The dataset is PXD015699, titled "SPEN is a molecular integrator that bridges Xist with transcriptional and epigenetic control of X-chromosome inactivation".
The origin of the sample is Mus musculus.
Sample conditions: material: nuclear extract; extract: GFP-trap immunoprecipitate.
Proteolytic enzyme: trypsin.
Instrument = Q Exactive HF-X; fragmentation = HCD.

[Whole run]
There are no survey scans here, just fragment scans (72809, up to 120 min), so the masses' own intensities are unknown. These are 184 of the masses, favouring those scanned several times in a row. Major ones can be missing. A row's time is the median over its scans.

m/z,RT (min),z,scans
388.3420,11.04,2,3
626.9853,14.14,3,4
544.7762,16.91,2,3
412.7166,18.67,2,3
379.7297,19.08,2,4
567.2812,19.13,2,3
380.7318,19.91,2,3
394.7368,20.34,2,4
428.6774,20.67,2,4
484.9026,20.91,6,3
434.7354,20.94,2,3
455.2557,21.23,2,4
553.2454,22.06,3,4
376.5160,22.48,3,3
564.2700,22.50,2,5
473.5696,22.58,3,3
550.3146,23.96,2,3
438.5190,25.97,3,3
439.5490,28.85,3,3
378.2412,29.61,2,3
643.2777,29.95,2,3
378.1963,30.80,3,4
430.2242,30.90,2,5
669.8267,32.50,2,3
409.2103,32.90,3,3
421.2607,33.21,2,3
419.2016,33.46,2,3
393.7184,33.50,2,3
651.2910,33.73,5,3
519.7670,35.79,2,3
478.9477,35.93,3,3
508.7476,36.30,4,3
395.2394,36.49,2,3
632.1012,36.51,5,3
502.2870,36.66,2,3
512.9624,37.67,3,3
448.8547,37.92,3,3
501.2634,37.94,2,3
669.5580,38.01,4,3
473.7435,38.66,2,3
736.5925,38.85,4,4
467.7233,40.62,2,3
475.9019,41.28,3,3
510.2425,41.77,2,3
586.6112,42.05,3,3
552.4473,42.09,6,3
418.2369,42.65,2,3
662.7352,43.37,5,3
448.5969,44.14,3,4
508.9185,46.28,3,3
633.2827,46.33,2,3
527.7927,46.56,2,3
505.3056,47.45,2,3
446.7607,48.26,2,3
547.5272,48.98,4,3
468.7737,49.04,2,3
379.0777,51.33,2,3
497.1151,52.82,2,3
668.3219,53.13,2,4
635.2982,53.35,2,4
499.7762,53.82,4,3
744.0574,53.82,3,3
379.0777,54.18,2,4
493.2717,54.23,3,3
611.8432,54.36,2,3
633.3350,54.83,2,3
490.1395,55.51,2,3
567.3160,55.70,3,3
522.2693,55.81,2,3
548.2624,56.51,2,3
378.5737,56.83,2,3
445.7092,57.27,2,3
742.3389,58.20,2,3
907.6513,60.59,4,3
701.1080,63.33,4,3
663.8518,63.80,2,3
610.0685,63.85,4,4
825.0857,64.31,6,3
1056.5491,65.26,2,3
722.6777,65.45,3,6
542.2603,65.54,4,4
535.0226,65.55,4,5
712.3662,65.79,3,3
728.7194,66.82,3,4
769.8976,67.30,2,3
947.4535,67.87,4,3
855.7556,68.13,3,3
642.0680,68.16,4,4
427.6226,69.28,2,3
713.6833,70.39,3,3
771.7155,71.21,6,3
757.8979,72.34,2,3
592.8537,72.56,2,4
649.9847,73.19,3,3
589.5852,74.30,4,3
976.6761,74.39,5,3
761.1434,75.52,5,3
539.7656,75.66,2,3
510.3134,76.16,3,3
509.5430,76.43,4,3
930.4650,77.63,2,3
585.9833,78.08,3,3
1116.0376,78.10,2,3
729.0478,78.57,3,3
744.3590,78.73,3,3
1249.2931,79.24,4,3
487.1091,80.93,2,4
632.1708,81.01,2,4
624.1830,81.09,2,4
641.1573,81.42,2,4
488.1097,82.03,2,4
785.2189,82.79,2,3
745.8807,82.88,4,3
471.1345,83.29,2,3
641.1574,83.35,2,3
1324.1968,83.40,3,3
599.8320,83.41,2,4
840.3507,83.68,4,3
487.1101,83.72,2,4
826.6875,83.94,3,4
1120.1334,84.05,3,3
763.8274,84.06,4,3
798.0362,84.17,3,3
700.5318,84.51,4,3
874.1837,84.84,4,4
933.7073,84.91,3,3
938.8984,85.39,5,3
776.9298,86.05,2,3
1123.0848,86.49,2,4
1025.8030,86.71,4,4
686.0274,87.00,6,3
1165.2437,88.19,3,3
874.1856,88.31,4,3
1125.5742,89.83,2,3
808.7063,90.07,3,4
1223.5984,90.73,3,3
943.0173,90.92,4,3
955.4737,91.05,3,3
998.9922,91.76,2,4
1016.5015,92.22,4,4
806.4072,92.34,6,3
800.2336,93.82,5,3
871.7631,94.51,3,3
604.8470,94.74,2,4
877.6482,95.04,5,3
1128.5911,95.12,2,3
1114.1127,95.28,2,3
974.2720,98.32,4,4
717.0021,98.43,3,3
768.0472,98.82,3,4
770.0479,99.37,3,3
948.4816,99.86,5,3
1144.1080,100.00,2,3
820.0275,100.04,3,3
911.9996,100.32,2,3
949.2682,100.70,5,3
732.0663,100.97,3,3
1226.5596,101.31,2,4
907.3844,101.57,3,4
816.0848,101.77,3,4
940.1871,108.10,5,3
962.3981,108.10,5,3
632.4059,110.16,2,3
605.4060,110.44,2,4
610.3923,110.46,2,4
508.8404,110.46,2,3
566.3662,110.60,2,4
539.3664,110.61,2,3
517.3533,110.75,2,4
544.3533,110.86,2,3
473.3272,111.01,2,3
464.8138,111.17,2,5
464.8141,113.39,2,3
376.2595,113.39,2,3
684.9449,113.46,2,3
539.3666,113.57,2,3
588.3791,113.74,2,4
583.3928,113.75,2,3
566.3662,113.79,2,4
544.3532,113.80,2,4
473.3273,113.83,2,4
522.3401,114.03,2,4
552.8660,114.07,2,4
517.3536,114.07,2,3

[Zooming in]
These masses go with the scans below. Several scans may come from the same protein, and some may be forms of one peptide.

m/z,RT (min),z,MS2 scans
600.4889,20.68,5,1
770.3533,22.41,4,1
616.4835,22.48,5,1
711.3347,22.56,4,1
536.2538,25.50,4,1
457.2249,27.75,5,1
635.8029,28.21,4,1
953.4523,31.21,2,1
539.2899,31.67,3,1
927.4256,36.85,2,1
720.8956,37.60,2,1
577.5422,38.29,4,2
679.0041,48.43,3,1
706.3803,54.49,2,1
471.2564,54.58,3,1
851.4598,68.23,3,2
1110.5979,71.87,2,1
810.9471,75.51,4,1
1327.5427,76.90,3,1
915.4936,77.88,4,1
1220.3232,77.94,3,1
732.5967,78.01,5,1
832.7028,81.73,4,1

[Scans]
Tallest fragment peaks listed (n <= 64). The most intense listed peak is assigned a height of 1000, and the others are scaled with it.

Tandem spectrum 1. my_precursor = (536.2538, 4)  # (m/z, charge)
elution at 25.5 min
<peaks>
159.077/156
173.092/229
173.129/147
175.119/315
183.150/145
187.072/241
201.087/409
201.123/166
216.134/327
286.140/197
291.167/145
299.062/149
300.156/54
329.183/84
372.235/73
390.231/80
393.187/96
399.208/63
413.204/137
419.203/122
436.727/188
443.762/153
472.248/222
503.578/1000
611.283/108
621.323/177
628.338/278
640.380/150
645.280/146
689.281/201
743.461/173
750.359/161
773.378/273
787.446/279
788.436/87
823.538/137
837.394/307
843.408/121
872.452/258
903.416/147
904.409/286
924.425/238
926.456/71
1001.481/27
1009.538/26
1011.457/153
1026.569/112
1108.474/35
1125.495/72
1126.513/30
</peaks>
Annotation: y3+ = 291.167, y6+ = 621.323, y7+ = 750.359, y8+ = 837.394, y8++ = 419.203, y9+ = 924.425, y10+ = 1011.457, y11+ = 1125.495, b2+ = 216.134, b6+ = 628.338, b8+ = 904.409, y11-NH3+ = 1108.474, y12-NH3++ = 611.283, int PLSD = 413.204, int PLSDM[+15.9949]E = 689.281
Candidates, best first:
#1 SKPLSDM[+15.9949]ELNSSSEDSKGSK (very high, 99%)
Source protein: Zinc finger protein 609 (Znf609, Q8BZ47)

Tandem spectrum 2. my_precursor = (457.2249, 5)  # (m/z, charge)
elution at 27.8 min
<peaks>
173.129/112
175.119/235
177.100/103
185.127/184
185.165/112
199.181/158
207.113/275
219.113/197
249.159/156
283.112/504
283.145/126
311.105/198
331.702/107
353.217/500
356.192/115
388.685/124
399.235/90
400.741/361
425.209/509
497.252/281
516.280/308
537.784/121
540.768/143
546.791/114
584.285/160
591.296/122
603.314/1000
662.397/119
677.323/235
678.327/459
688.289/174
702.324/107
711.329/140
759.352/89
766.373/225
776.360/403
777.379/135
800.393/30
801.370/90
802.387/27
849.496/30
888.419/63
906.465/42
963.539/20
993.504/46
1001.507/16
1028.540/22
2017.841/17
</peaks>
Annotation: y1+ = 175.119, y6+ = 662.397, y6++ = 331.702, y8+ = 906.465, y9+ = 993.504, y9++ = 497.252, y10++ = 540.768, y11++ = 584.285, b8+ = 888.419, b9+ = 1001.507
Candidates, best first:
#1 SKPLSDMELNSSSEDSKGSKR (high, 90%)
Source protein: Zinc finger protein 609 (Znf609, Q8BZ47)

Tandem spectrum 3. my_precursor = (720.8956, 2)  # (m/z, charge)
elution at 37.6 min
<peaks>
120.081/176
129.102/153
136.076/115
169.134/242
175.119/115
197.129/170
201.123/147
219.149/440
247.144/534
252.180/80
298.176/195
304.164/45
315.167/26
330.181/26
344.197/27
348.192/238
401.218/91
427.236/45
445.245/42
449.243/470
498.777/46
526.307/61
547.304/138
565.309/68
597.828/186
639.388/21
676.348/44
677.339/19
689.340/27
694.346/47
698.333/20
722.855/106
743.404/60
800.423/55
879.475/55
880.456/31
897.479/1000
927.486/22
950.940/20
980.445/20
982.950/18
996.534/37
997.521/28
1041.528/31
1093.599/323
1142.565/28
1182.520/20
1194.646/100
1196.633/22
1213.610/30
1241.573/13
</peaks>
Annotation: y7+ = 743.404, y8+ = 800.423, y9+ = 897.479, y9++ = 449.243, y10++ = 498.777, y11+ = 1093.599, y11++ = 547.304, y12+ = 1194.646, y12++ = 597.828, b2+ = 247.144, b3+ = 348.192, b4+ = 445.245, y1-H2O+ = 129.102, y3-H2O+ = 315.167, y9-H2O+ = 879.475, y9-NH3+ = 880.456, b3-H2O+ = 330.181, b4-H2O+ = 427.236, b5-H2O+ = 526.307, a2+ = 219.149, int PV-CO = 169.134, int PV = 197.129, int VT = 201.123, int VTP = 298.176, int PGPQGK = 565.309, immonium F = 120.081
Candidates, best first:
#1 FVTPVPGPQGKEGK (high, 90%)
Source protein: Zinc finger protein 609 (Znf609, Q8BZ47)

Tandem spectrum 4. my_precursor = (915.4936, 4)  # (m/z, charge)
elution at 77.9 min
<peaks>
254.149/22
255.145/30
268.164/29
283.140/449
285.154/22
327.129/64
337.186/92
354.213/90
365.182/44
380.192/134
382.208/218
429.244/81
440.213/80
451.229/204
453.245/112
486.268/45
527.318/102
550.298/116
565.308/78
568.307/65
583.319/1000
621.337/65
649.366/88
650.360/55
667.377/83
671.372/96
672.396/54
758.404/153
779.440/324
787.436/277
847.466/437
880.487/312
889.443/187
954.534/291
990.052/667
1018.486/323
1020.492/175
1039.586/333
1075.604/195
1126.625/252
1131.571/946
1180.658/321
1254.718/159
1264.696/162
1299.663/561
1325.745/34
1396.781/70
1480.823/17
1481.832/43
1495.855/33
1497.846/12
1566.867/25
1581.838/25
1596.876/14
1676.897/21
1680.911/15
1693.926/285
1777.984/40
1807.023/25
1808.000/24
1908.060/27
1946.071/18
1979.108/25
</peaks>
Annotation: y4+ = 429.244, y5+ = 486.268, y6+ = 583.319, y8+ = 779.440, y9+ = 880.487, y11+ = 1126.625, y12+ = 1254.718, y15+ = 1596.876, y16+ = 1693.926, y16++ = 847.466, y16+++ = 565.308, y17+ = 1807.023, y18+ = 1908.060, y18++ = 954.534, y19+ = 1979.108, y19++ = 990.052, y20++ = 1039.586, y23++ = 1180.658, y23+++ = 787.436, y25++ = 1264.696, b10+ = 1018.486, b11+ = 1131.571, b13+ = 1299.663, y16-NH3+ = 1676.897, int VPG = 254.149, int GIP = 268.164, int APN = 283.140, int NAV = 285.154, int PDN = 327.129, int PAPN = 380.192, int PNAV = 382.208, int LPDN = 440.213, int PAPNA = 451.229, int PNAVA = 453.245, int PAPNAV = 550.298, int PDNIK = 568.307
Candidates, best first:
#1 LEMSGSKEVGIPAPNAVATLPDNIKFVTPVPGPQGK (high, 90%)
Source protein: Zinc finger protein 609 (Znf609, Q8BZ47)

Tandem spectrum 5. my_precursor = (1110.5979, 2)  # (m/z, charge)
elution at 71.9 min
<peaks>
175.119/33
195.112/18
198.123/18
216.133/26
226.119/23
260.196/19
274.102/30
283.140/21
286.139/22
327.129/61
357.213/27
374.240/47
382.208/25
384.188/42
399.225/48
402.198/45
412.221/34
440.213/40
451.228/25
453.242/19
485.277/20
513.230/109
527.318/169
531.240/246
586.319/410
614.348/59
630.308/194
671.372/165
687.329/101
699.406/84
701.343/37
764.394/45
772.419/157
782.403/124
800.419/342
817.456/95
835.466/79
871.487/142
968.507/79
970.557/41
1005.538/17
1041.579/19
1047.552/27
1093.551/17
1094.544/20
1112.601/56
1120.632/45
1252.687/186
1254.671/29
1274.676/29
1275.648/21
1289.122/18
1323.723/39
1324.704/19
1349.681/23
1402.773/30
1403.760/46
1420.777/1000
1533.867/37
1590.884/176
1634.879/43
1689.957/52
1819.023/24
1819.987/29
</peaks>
Annotation: y2+ = 260.196, y3+ = 374.240, y5+ = 586.319, y6+ = 699.406, y8+ = 871.487, y9+ = 970.557, y10+ = 1041.579, y12+ = 1252.687, y13+ = 1323.723, y14+ = 1420.777, y15+ = 1533.867, y16+ = 1590.884, y17+ = 1689.957, b3+ = 274.102, b4+ = 402.198, b5+ = 531.240, b6+ = 630.308, b7+ = 687.329, b8+ = 800.419, b10+ = 968.507, b17+ = 1634.879, y3-NH3+ = 357.213, y14-H2O+ = 1402.773, y14-NH3+ = 1403.760, b4-H2O+ = 384.188, b5-H2O+ = 513.230, b8-H2O+ = 782.403, b11-H2O+ = 1047.552, a8+ = 772.419, int SK-H2O = 198.123, int SK = 216.133, int APN = 283.140, int EVG = 286.139, int PDN = 327.129, int PNAV = 382.208, int EVGI = 399.225, int LPDN = 440.213, int PAPNA = 451.228, int PNAVA = 453.242
Candidates, best first:
#1 [+42.0106]-SGSKEVGIPAPNAVATLPDNIK (very high, 99%)
Source protein: Zinc finger protein 609 (Znf609, Q8BZ47)

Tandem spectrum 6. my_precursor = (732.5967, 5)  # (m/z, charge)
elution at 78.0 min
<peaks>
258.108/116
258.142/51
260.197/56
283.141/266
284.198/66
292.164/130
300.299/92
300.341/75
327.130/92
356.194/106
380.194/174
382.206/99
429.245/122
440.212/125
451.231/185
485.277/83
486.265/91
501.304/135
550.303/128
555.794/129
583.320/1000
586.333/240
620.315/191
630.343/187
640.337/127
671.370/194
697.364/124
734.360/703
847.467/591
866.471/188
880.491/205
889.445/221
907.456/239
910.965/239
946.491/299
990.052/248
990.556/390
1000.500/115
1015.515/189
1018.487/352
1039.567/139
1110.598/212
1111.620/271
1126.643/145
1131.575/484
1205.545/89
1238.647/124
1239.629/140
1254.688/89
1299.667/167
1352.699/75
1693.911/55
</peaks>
The same neutral mass as scan 4, at another charge and at about the same time. Recurring here: that scan's y4+, y5+, y6+, y9+, y11+, y16+, y16++ and y19++.
Annotation: y4+ = 429.245, y5+ = 486.265, y6+ = 583.320, y6++ = 292.164, y9+ = 880.491, y11+ = 1126.643, y16+ = 1693.911, y16++ = 847.467, y19++ = 990.052, b10+ = 1018.487, b11+ = 1131.575, b13+ = 1299.667, int APN = 283.141, int PDN = 327.130, int NAVA = 356.194, int PAPN = 380.194, int PNAV = 382.206, int LPDN = 440.212, int PAPNA = 451.231, int PAPNAV = 550.303, y19++ isotope = 990.556
Candidates, best first:
#1 LEMSGSKEVGIPAPNAVATLPDNIKFVTPVPGPQGK (high, 90%)
Source protein: Zinc finger protein 609 (Znf609, Q8BZ47)

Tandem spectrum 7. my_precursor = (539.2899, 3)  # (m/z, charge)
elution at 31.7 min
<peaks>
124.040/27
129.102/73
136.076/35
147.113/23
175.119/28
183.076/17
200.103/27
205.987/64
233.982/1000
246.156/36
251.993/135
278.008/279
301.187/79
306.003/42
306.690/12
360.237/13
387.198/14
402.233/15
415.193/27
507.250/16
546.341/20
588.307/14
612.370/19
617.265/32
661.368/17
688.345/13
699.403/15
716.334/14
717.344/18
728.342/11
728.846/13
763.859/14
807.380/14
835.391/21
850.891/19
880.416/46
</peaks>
Annotation: y1+ = 147.113, y3+ = 301.187, y4+ = 402.233, y6+ = 612.370, y6++ = 306.690, y7+ = 699.403, y1-H2O+ = 129.102
Candidates, best first:
#1 KDSSKELESPLTPGK (high, 90%)
Source protein: Zinc finger protein 609 (Znf609, Q8BZ47)

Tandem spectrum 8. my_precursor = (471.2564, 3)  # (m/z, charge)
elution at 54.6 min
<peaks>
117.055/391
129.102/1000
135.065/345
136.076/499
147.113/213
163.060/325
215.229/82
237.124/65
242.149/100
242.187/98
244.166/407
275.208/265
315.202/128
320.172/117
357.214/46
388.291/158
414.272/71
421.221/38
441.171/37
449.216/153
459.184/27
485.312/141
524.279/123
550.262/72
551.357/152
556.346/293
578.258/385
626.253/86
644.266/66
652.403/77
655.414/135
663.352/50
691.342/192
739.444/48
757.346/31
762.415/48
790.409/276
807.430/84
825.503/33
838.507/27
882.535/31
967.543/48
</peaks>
Annotation: y1+ = 147.113, y2+ = 244.166, y3+ = 315.202, y4+ = 414.272, y5+ = 485.312, y6+ = 556.346, y7+ = 655.414, y10+ = 882.535, b6+ = 459.184, b9+ = 644.266, b10+ = 757.346, y1-H2O+ = 129.102, b6-H2O+ = 441.171, b9-H2O+ = 626.253, int VAA = 242.149
Candidates, best first:
#1 AGDGASAGGLVAAVAPK (very high, 99%)
Source protein: Zinc finger protein 609 (Znf609, Q8BZ47)
Probable second peptide in the scan: RYEEIVKEVSTYIKK, charge 4, m/z 472.02; its peaks: y2+ = 275.208, b2+ = 320.172, y3+ = 388.291, b3+ = 449.216, y4+ = 551.357, b4+ = 578.258, y5+ = 652.403, b5+ = 691.342, b6+ = 790.409, y7+ = 838.507, y8+ = 967.543

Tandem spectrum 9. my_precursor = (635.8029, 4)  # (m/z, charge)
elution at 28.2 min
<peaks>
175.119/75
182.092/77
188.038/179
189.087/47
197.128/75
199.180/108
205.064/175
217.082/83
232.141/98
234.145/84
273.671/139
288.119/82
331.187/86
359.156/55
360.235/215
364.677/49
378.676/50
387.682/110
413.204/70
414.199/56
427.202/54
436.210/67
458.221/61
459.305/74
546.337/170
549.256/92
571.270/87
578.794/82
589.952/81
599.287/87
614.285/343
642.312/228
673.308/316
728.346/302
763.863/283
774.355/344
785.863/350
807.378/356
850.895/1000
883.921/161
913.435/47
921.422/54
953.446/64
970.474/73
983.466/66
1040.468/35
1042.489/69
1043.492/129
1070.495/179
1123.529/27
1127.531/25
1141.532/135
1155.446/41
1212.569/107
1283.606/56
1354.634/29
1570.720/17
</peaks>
Annotation: y2+ = 234.145, y10+ = 983.466, y11+ = 1070.495, y12+ = 1141.532, y12++ = 571.270, y13+ = 1212.569, y14+ = 1283.606, y14++ = 642.312, y15+ = 1354.634, y17+ = 1570.720, y17++ = 785.863, y19++ = 883.921, b6+ = 673.308, b7+ = 774.355, b7++ = 387.682, b8++ = 436.210, b9+ = 970.474, y12-H2O+ = 1123.529, b7-H2O++ = 378.676, b8-H2O++ = 427.202, b9-NH3+ = 953.446, int SEA = 288.119, int SEAA = 359.156, int PVSE = 413.204
Candidates, best first:
#1 MRPSSNTPVSEAAAASDSKGTSSSSK (high, 90%)
Source protein: Zinc finger protein 609 (Znf609, Q8BZ47)

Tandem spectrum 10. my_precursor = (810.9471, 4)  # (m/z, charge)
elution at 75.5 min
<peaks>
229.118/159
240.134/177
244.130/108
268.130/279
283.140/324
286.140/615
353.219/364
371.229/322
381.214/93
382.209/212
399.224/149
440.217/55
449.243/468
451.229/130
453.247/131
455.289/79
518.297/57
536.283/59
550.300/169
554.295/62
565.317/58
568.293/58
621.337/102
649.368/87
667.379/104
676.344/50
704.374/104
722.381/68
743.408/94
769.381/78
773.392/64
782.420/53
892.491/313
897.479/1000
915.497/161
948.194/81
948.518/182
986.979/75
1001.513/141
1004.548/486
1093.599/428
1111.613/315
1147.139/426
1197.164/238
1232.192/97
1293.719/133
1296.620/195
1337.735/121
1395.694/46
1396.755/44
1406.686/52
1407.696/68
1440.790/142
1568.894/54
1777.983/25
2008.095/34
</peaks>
Against scan 3, this peptide measures about 1799.98 Da heavier. Shared peaks include that scan's y7+, y9+, y9++ and y11+.
Annotation: y5+ = 518.297, y7+ = 743.408, y9+ = 897.479, y9++ = 449.243, y11+ = 1093.599, y13+ = 1293.719, y14+ = 1440.790, y15+ = 1568.894, y19+ = 2008.095, y19++ = 1004.548, y21++ = 1111.613, y22++ = 1147.139, y24++ = 1232.192, y26++ = 1337.735, y28+++ = 948.194, b2+ = 229.118, b3+ = 286.140, b4+ = 399.224, b10+ = 948.518, y8-H2O+ = 782.420, y17-H2O+ = 1777.983, b3-H2O+ = 268.130, b4-H2O+ = 381.214, b18-NH3++ = 892.491, a4+ = 371.229, int APN = 283.140, int PNAV = 382.209, int LPDN = 440.217, int PAPNA = 451.229, int PNAVA = 453.247, int PAPNAV = 550.300, int PNAVAT = 554.295
Candidates, best first:
#1 EVGIPAPNAVATLPDNIKFVTPVPGPQGKEGK (high, 90%)
Source protein: Zinc finger protein 609 (Znf609, Q8BZ47)

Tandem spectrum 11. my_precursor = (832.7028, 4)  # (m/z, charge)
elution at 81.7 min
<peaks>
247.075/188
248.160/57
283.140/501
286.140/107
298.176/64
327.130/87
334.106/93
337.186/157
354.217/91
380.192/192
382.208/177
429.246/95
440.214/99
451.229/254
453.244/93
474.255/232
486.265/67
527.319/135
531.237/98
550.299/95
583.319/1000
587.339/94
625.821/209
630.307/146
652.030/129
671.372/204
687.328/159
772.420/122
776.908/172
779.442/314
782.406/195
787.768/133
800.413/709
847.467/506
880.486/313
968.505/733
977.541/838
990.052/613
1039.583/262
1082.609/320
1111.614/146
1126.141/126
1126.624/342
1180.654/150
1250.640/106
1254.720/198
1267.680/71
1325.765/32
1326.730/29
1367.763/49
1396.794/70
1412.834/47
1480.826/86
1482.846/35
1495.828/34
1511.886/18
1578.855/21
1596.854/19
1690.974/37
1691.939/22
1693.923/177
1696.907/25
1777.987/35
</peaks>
Compared with scan 5, this peptide measures about 1107.60 Da heavier. Recurring here: scan 5's b5+, b6+, b7+, b8+ and b10+. Moved by the same mass: scan 5's y5+ to 1693.923 (y16+ here).
Annotation: y4+ = 429.246, y5+ = 486.265, y6+ = 583.319, y8+ = 779.442, y9+ = 880.486, y11+ = 1126.624, y12+ = 1254.720, y15+ = 1596.854, y16+ = 1693.923, y16++ = 847.467, y19++ = 990.052, y20++ = 1039.583, y23++ = 1180.654, b5+ = 531.237, b6+ = 630.307, b7+ = 687.328, b8+ = 800.413, b10+ = 968.505, b13+ = 1250.640, b13++ = 625.821, y15-H2O+ = 1578.855, b8-H2O+ = 782.406, a8+ = 772.420, int APN = 283.140, int EVG = 286.140, int VTP = 298.176, int PDN = 327.130, int PAPN = 380.192, int PNAV = 382.208, int LPDN = 440.214, int PAPNA = 451.229, int PNAVA = 453.244, int PAPNAV = 550.299
Candidates, best first:
#1 [+42.0106]-SGSKEVGIPAPNAVATLPDNIKFVTPVPGPQGK (very high, 99%)
Source protein: Zinc finger protein 609 (Znf609, Q8BZ47)

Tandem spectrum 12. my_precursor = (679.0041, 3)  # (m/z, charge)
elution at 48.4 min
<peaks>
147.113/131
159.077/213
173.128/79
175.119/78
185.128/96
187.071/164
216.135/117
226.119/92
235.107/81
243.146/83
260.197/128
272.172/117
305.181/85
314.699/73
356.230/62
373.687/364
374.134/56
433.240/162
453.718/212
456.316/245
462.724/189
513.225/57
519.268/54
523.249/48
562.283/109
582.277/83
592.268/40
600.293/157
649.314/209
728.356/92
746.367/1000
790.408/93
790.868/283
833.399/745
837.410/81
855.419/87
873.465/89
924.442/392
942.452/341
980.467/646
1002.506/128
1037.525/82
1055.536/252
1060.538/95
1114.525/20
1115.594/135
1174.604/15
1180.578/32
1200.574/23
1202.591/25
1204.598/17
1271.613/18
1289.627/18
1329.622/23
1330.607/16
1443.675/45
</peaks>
Annotation: y1+ = 147.113, y3+ = 305.181, y5+ = 433.240, y6+ = 562.283, y7+ = 649.314, y8+ = 746.367, y8++ = 373.687, y9+ = 833.399, y10+ = 980.467, y12+ = 1180.578, b2+ = 187.071, b6+ = 600.293, b9+ = 855.419, b10+ = 942.452, b11+ = 1055.536, b13+ = 1289.627, y2-H2O+ = 216.135, y8-H2O+ = 728.356, b9-H2O+ = 837.410, b10-H2O+ = 924.442, b10-H2O++ = 462.724, b11-H2O+ = 1037.525, b11-H2O++ = 519.268, a2+ = 159.077, int FS = 235.107
Candidates, best first:
#1 DASKPTPGTSLFSPSEGAASK (very high, 99%)
Source protein: Zinc finger protein 609 (Znf609, Q8BZ47)

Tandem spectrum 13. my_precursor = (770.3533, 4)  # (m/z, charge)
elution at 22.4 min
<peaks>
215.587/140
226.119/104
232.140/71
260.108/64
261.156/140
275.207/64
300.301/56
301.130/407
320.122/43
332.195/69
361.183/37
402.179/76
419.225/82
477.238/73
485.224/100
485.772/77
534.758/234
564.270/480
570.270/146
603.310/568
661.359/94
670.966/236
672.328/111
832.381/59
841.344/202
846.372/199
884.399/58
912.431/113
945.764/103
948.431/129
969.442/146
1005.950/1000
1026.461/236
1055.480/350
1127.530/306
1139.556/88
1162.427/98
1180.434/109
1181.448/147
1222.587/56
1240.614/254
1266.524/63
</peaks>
Annotation: y2+ = 261.156, y3+ = 332.195, y4+ = 419.225, y6+ = 603.310, y8+ = 841.344, y9+ = 969.442, y9++ = 485.224, y10++ = 534.758, b8+ = 846.372, b10++ = 570.270, b18++ = 948.431, b19++ = 1005.950, b19+++ = 670.966, b20++ = 1055.480, y7-H3PO4+ = 672.328, y10-H3PO4++ = 485.772
Candidates, best first:
#1 RGSQNSSEHRPPASSTSEDVKAS[+79.9663]PSSANK (high, 90%)
Source protein: Zinc finger protein 609 (Znf609, Q8BZ47)

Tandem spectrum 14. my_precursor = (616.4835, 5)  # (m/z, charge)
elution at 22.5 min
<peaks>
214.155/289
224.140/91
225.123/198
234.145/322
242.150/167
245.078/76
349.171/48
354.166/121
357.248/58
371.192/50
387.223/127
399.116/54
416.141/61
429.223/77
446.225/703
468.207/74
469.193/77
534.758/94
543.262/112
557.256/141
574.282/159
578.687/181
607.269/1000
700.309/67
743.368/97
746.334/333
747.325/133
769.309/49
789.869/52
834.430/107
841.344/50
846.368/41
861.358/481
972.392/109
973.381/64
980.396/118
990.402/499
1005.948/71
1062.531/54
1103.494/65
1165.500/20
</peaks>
The same neutral mass as scan 13, at another charge and at about the same time. Recurring here: that scan's b8+, b19++, y8+ and y10++.
Annotation: y8+ = 841.344, y10++ = 534.758, y13++ = 700.309, b4+ = 429.223, b5+ = 543.262, b8+ = 846.368, b15++ = 789.869, b19++ = 1005.948, y8-H3PO4+ = 743.368
Candidates, best first:
#1 RGSQNSSEHRPPASSTSEDVKAS[+79.9663]PSSANK (low, 50%)
#2 RGSQNSSEHRPPASSTSEDVKASPS[+79.9663]SANK (very low, 15%)
#3 RGSQNSSEHRPPASSTSEDVKASPSS[+79.9663]ANK (very low, 15%)
Positional isomers that this scan does not fully resolve.
Source protein: Zinc finger protein 609 (Znf609, Q8BZ47), if the peptide is right

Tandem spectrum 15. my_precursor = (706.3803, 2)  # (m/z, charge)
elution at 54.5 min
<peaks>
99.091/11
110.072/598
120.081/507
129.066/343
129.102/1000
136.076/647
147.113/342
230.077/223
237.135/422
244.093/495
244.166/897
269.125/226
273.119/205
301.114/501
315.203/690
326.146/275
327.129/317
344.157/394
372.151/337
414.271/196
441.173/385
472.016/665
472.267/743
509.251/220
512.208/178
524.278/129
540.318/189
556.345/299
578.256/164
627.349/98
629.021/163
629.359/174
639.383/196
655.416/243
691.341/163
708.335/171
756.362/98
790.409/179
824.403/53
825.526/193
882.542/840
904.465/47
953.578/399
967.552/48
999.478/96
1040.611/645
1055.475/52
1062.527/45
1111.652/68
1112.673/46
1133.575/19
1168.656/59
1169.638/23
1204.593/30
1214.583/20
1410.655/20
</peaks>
Same neutral mass as scan 8, at another charge and at about the same time. Shared peaks include scan 8's y1+, y2+, y3+, y4+, y6+, y7+ and y10+.
Annotation: y1+ = 147.113, y2+ = 244.166, y3+ = 315.203, y4+ = 414.271, y6+ = 556.345, y7+ = 655.416, y9+ = 825.526, y10+ = 882.542, y11+ = 953.578, y12+ = 1040.611, y13+ = 1111.652, b2+ = 129.066, b3+ = 244.093, b4+ = 301.114, b5+ = 372.151, y1-H2O+ = 129.102, b6-H2O+ = 441.173, b7-H2O+ = 512.208, a4+ = 273.119, a5+ = 344.157, int GDG = 230.077
Candidates, best first:
#1 AGDGASAGGLVAAVAPK (very high, 99%)
Source protein: Zinc finger protein 609 (Znf609, Q8BZ47)

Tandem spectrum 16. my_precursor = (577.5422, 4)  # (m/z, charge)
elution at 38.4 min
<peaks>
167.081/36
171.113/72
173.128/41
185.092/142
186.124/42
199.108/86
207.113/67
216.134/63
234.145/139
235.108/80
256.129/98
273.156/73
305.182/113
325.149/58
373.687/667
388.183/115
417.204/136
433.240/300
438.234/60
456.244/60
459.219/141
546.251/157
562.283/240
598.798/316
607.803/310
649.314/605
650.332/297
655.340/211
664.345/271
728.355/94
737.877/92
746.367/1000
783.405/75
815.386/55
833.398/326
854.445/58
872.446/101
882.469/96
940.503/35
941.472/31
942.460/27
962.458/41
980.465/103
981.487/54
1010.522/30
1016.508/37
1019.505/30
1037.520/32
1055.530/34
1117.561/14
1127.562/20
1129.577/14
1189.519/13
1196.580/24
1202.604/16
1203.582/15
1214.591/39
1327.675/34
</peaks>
Compared with scan 12, this peptide measures about 272.15 Da heavier. Shared peaks include scan 12's y3+, y5+, y6+, y7+, y8+, y8++, y9+ and y10+. Moved by the same mass: that scan's b2+ to 459.219 (b5+ here), b6+ to 872.446 (b9+ here), b9+ to 1127.562 (b12+ here), b10+ to 1214.591 (b13+ here), b11+ to 1327.675 (b14+ here).
Annotation: y2+ = 234.145, y3+ = 305.182, y5+ = 433.240, y6+ = 562.283, y7+ = 649.314, y8+ = 746.367, y8++ = 373.687, y9+ = 833.398, y9++ = 417.204, y10+ = 980.465, b3+ = 273.156, b4+ = 388.183, b5+ = 459.219, b6+ = 546.251, b9+ = 872.446, b12+ = 1127.562, b13+ = 1214.591, b13++ = 607.803, b14+ = 1327.675, b14++ = 664.345, b15++ = 737.877, y2-H2O+ = 216.134, y8-H2O+ = 728.355, y9-H2O+ = 815.386, y10-H2O+ = 962.458, b3-NH3+ = 256.129, b13-H2O+ = 1196.580, b13-H2O++ = 598.798, b14-H2O++ = 655.340, int SP-H2O = 167.081, int PT-CO = 171.113, int SP = 185.092, int GK = 186.124, int PT = 199.108, int FS-CO = 207.113, int FS = 235.108, int PGTSL = 456.244
Candidates, best first:
#1 SGKDASKPTPGTSLFSPSEGAASK (very high, 99%)
Source protein: Zinc finger protein 609 (Znf609, Q8BZ47)

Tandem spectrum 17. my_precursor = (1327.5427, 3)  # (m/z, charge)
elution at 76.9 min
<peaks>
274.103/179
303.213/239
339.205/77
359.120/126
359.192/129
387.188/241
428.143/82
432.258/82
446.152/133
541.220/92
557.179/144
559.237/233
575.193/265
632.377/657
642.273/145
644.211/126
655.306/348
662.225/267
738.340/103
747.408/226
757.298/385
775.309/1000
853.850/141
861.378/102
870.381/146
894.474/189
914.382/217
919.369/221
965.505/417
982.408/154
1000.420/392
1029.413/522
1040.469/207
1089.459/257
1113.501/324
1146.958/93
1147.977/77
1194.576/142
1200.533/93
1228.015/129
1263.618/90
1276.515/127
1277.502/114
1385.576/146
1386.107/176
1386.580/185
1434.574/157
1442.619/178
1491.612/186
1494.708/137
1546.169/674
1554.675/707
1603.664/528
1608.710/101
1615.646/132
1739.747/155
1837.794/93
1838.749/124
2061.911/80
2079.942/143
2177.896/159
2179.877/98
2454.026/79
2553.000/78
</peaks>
Annotation: y2+ = 303.213, y3+ = 432.258, y5+ = 632.377, y6+ = 747.408, y7+ = 894.474, y8+ = 965.505, y10+ = 1194.576, y14++ = 853.850, y15++ = 919.369, y19+ = 2177.896, y19++ = 1089.459, y20++ = 1146.958, y23++ = 1276.515, y26++ = 1434.574, y30++ = 1603.664, b4+ = 387.188, b6+ = 559.237, b8+ = 775.309, b11+ = 1000.420, b12+ = 1113.501, b13+ = 1200.533, y11-H3PO4+ = 1263.618, y14-H3PO4+ = 1608.710, y15-H3PO4+ = 1739.747, y15-H3PO4++ = 870.381, y19-H3PO4+ = 2079.942, y19-H3PO4++ = 1040.469, y23-H3PO4+ = 2454.026, y26-H3PO4++ = 1385.576, y30-H3PO4++ = 1554.675, b6-H2O+ = 541.220, b7-H2O+ = 642.273, b8-H2O+ = 757.298, b11-H2O+ = 982.408, a4+ = 359.192, int SGE = 274.103, int PGAL = 339.205, int GEGD = 359.120
Candidates, best first:
#1 LSGEGDTDPGALSNDGSDDGPSVMDETS[+79.9663]NDAFDSLERK (high, 90%)
#2 LSGEGDTDPGALSNDGSDDGPSVMDET[+79.9663]SNDAFDSLERK (very low, 10%)
Positional isomers that this scan does not fully resolve.
Source protein: Zinc finger protein 609 (Znf609, Q8BZ47)

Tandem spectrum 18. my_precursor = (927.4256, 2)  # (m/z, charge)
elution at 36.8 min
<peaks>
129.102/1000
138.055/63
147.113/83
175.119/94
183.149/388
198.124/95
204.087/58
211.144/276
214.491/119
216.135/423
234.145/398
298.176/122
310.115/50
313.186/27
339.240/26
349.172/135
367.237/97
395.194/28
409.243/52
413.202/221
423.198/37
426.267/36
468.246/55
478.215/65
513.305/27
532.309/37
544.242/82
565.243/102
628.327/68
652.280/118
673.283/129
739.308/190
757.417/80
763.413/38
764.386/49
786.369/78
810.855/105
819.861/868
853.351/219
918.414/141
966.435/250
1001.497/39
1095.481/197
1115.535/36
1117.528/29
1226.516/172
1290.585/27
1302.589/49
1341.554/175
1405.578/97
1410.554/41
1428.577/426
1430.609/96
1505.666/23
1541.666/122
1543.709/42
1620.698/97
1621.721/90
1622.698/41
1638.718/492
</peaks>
Compared with scan 2, the neutral mass is about 428.25 Da lighter. Shared peaks include scan 2's b9+. Shifted by that mass: scan 2's y6+ to 234.145 (y2+ here), y8+ to 478.215 (y4+ here), y9+ to 565.243 (y5+ here).
Annotation: y1+ = 147.113, y2+ = 234.145, y3+ = 349.172, y4+ = 478.215, y5+ = 565.243, y6+ = 652.280, y7+ = 739.308, y8+ = 853.351, y9+ = 966.435, y10+ = 1095.481, y11+ = 1226.516, y12+ = 1341.554, y13+ = 1428.577, y14+ = 1541.666, y15+ = 1638.718, y15++ = 819.861, b2+ = 216.135, b3+ = 313.186, b4+ = 426.267, b5+ = 513.305, b6+ = 628.327, b9+ = 1001.497, b10+ = 1115.535, b14+ = 1505.666, b15+ = 1620.698, b15++ = 810.855, y1-H2O+ = 129.102, y13-H2O+ = 1410.554, b2-H2O+ = 198.124, b4-NH3+ = 409.243, precursor-H2O++ = 918.414, int PL-CO = 183.149, int PL = 211.144, int PLS = 298.176, int KPL = 339.240, int PLSD = 413.202, int PLSDM = 544.242, int PLSDME = 673.283
Candidates, best first:
#1 SKPLSDMELNSSSEDSK (very high, 99%)
Source protein: Zinc finger protein 609 (Znf609, Q8BZ47)

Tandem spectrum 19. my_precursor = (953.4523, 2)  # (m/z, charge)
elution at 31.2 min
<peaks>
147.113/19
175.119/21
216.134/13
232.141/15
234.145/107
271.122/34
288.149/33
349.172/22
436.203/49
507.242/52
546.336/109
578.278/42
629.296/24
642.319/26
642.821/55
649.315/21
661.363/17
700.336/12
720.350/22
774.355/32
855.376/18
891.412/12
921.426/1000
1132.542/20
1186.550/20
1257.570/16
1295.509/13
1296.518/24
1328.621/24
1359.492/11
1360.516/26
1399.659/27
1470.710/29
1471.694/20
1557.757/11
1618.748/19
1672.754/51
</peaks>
Compared with scan 9, the neutral mass is about 634.29 Da lighter. Recurring here: scan 9's b7+ and y2+. Shifted by that mass: that scan's y10+ to 349.172 (y3+ here), y11+ to 436.203 (y4+ here), y12+ to 507.242 (y5+ here), y13+ to 578.278 (y6+ here), y14+ to 649.315 (y7+ here).
Annotation: y1+ = 147.113, y2+ = 234.145, y3+ = 349.172, y4+ = 436.203, y5+ = 507.242, y6+ = 578.278, y7+ = 649.315, y8+ = 720.350, y12+ = 1132.542, y17+ = 1618.748, b2+ = 288.149, b7+ = 774.355, b11+ = 1186.550, b12++ = 629.296, b13+ = 1328.621, b14+ = 1399.659, b14++ = 700.336, b15+ = 1470.710, b17+ = 1672.754, y2-H2O+ = 216.134, b2-NH3+ = 271.122
Candidates, best first:
#1 MRPSSNTPVSEAAAASDSK (very high, 99%)
Source protein: Zinc finger protein 609 (Znf609, Q8BZ47)

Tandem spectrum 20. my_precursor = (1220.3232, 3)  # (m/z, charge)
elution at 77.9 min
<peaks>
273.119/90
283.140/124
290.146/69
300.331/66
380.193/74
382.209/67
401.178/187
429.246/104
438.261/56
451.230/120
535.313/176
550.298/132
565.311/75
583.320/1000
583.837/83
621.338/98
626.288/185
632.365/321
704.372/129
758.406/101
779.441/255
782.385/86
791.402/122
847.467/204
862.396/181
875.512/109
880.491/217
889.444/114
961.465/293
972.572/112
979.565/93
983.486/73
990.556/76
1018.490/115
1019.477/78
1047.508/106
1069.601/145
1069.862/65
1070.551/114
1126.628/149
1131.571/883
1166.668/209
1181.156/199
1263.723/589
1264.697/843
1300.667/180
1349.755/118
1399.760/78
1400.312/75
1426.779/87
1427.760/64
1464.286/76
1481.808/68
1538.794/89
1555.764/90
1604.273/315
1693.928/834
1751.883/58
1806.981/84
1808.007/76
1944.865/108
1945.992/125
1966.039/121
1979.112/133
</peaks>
Same neutral mass as scan 6, at another charge and at about the same time. Shared peaks include that scan's b10+, b11+, y4+, y6+, y9+, y11+, y16+ and y16++.
Annotation: y4+ = 429.246, y6+ = 583.320, y8+ = 779.441, y9+ = 880.491, y10+ = 979.565, y11+ = 1126.628, y16+ = 1693.928, y16++ = 847.467, y19+ = 1979.112, y25++ = 1264.697, y27++ = 1349.755, b8+ = 862.396, b9+ = 961.465, b10+ = 1018.490, b11+ = 1131.571, b16++ = 791.402, b18+ = 1751.883, b20+ = 1966.039, int APN = 283.140, int PAPN = 380.193, int PNAV = 382.209, int PAPNA = 451.230, int PAPNAV = 550.298
Candidates, best first:
#1 LEMSGSKEVGIPAPNAVATLPDNIKFVTPVPGPQGK (high, 90%)
Source protein: Zinc finger protein 609 (Znf609, Q8BZ47)

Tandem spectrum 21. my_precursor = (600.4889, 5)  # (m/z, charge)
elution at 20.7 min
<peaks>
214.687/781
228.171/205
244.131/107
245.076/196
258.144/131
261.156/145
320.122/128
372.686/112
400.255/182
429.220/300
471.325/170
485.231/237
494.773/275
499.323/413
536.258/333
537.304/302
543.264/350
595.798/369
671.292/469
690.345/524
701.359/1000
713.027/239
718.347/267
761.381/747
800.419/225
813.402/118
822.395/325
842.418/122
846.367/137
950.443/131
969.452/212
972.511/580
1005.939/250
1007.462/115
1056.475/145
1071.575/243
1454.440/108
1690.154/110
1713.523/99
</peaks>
Compared with scan 13, this peptide measures about 79.98 Da lighter. The peaks in common include that scan's b8+, b19++ and y2+. Moved by the same mass, divided by the ion's charge: that scan's y8+ to 761.381, y10++ to 494.773.
Annotation: y2+ = 261.156, y7+ = 690.345, y8+ = 761.381, y10++ = 494.773, y21+++ = 718.347, b4+ = 429.220, b5+ = 543.264, b8+ = 846.367, b19++ = 1005.939, y2-NH3+ = 244.131, y8-NH3++ = 372.686
Candidates, best first:
#1 RGSQNSSEHRPPASSTSEDVKASPSSANK (high, 90%)
Source protein: Zinc finger protein 609 (Znf609, Q8BZ47)

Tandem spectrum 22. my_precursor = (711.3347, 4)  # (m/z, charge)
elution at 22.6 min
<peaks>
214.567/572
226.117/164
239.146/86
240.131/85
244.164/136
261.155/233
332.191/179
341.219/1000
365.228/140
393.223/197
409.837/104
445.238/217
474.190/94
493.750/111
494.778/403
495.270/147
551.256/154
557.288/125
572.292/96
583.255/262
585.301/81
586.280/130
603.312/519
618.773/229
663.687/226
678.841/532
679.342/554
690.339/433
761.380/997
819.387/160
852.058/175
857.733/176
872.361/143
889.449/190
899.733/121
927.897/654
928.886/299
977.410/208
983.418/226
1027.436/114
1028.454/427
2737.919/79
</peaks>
Compared with scan 21, the neutral mass is about 156.10 Da lighter. The peaks in common include scan 21's y2+, y7+, y8+ and y10++. Shifted by that mass, divided by the ion's charge: that scan's b19++ to 927.897 (b18++ here).
Annotation: y2+ = 261.155, y3+ = 332.191, y6+ = 603.312, y7+ = 690.339, y8+ = 761.380, y9++ = 445.238, y10++ = 494.778, y24+++ = 819.387, b5+ = 474.190, b9+ = 983.418, b18++ = 927.897, y6-H2O+ = 585.301, y6-NH3+ = 586.280
Candidates, best first:
#1 GSQNSSEHRPPASSTSEDVKASPSSANK (high, 90%)
Source protein: Zinc finger protein 609 (Znf609, Q8BZ47)

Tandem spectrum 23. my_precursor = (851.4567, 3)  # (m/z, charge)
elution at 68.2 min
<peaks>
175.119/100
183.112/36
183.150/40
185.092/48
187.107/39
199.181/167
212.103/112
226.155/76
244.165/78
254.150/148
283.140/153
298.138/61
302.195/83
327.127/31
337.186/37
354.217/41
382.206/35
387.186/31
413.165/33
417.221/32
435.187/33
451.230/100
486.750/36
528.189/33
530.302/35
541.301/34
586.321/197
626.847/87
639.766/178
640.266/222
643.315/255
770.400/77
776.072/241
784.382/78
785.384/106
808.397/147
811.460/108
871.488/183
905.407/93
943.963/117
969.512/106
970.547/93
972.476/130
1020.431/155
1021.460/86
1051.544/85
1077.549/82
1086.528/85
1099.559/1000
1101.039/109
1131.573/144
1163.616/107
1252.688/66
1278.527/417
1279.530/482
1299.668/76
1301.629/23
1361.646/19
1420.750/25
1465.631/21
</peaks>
Annotation: y5+ = 586.321, y8+ = 871.488, y9+ = 970.547, y12+ = 1252.688, y12++ = 626.847, b11+ = 1131.573, b13+ = 1299.668
Candidates, best first:
#1 LEMSGSKEVGIPAPNAVATLPDNIK via the M+1 peak (low, 60%)
Source protein: Zinc finger protein 609 (Znf609, Q8BZ47), if the peptide is right

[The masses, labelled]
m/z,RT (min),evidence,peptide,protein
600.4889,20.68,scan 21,RGSQNSSEHRPPASSTSEDVKASPSSANK,Znf609
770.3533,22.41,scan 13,RGSQNSSEHRPPASSTSEDVKAS[+79.9663]PSSANK,Znf609
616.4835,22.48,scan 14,RGSQNSSEHRPPASSTSEDVKAS[+79.9663]PSSANK (uncertain),"Znf609, if the peptide is right"
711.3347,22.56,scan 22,GSQNSSEHRPPASSTSEDVKASPSSANK,Znf609
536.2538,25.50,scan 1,SKPLSDM[+15.9949]ELNSSSEDSKGSK,Znf609
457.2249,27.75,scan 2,SKPLSDMELNSSSEDSKGSKR,Znf609
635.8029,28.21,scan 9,MRPSSNTPVSEAAAASDSKGTSSSSK,Znf609
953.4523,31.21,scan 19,MRPSSNTPVSEAAAASDSK,Znf609
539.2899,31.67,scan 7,KDSSKELESPLTPGK,Znf609
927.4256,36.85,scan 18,SKPLSDMELNSSSEDSK,Znf609
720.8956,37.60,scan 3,FVTPVPGPQGKEGK,Znf609
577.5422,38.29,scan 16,SGKDASKPTPGTSLFSPSEGAASK,Znf609
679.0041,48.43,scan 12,DASKPTPGTSLFSPSEGAASK,Znf609
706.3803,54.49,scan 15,AGDGASAGGLVAAVAPK,Znf609
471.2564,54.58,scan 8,AGDGASAGGLVAAVAPK,Znf609
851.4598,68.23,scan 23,LEMSGSKEVGIPAPNAVATLPDNIK via the M+1 peak (uncertain),"Znf609, if the peptide is right"
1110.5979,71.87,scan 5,[+42.0106]-SGSKEVGIPAPNAVATLPDNIK,Znf609
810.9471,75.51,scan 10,EVGIPAPNAVATLPDNIKFVTPVPGPQGKEGK,Znf609
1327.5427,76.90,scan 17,LSGEGDTDPGALSNDGSDDGPSVMDETS[+79.9663]NDAFDSLERK (site uncertain),Znf609
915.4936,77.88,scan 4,LEMSGSKEVGIPAPNAVATLPDNIKFVTPVPGPQGK,Znf609
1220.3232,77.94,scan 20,LEMSGSKEVGIPAPNAVATLPDNIKFVTPVPGPQGK,Znf609
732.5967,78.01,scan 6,LEMSGSKEVGIPAPNAVATLPDNIKFVTPVPGPQGK,Znf609
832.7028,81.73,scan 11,[+42.0106]-SGSKEVGIPAPNAVATLPDNIKFVTPVPGPQGK,Znf609

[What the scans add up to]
- Scans 1, 2, 3, 4, 5, 6, 7, 8, 9, 10, 11, 12, 13, 15, 16, 17, 18, 19, 20, 21 and 22: 17 peptides of Zinc finger protein 609 (Znf609, Q8BZ47). These scans cover residues 49-87, 95-118, 125-141, 375-400, 411-439, 442-462, 592-629 and 734-748 of its 1413 residues. Scans 14 and 23 may belong here too.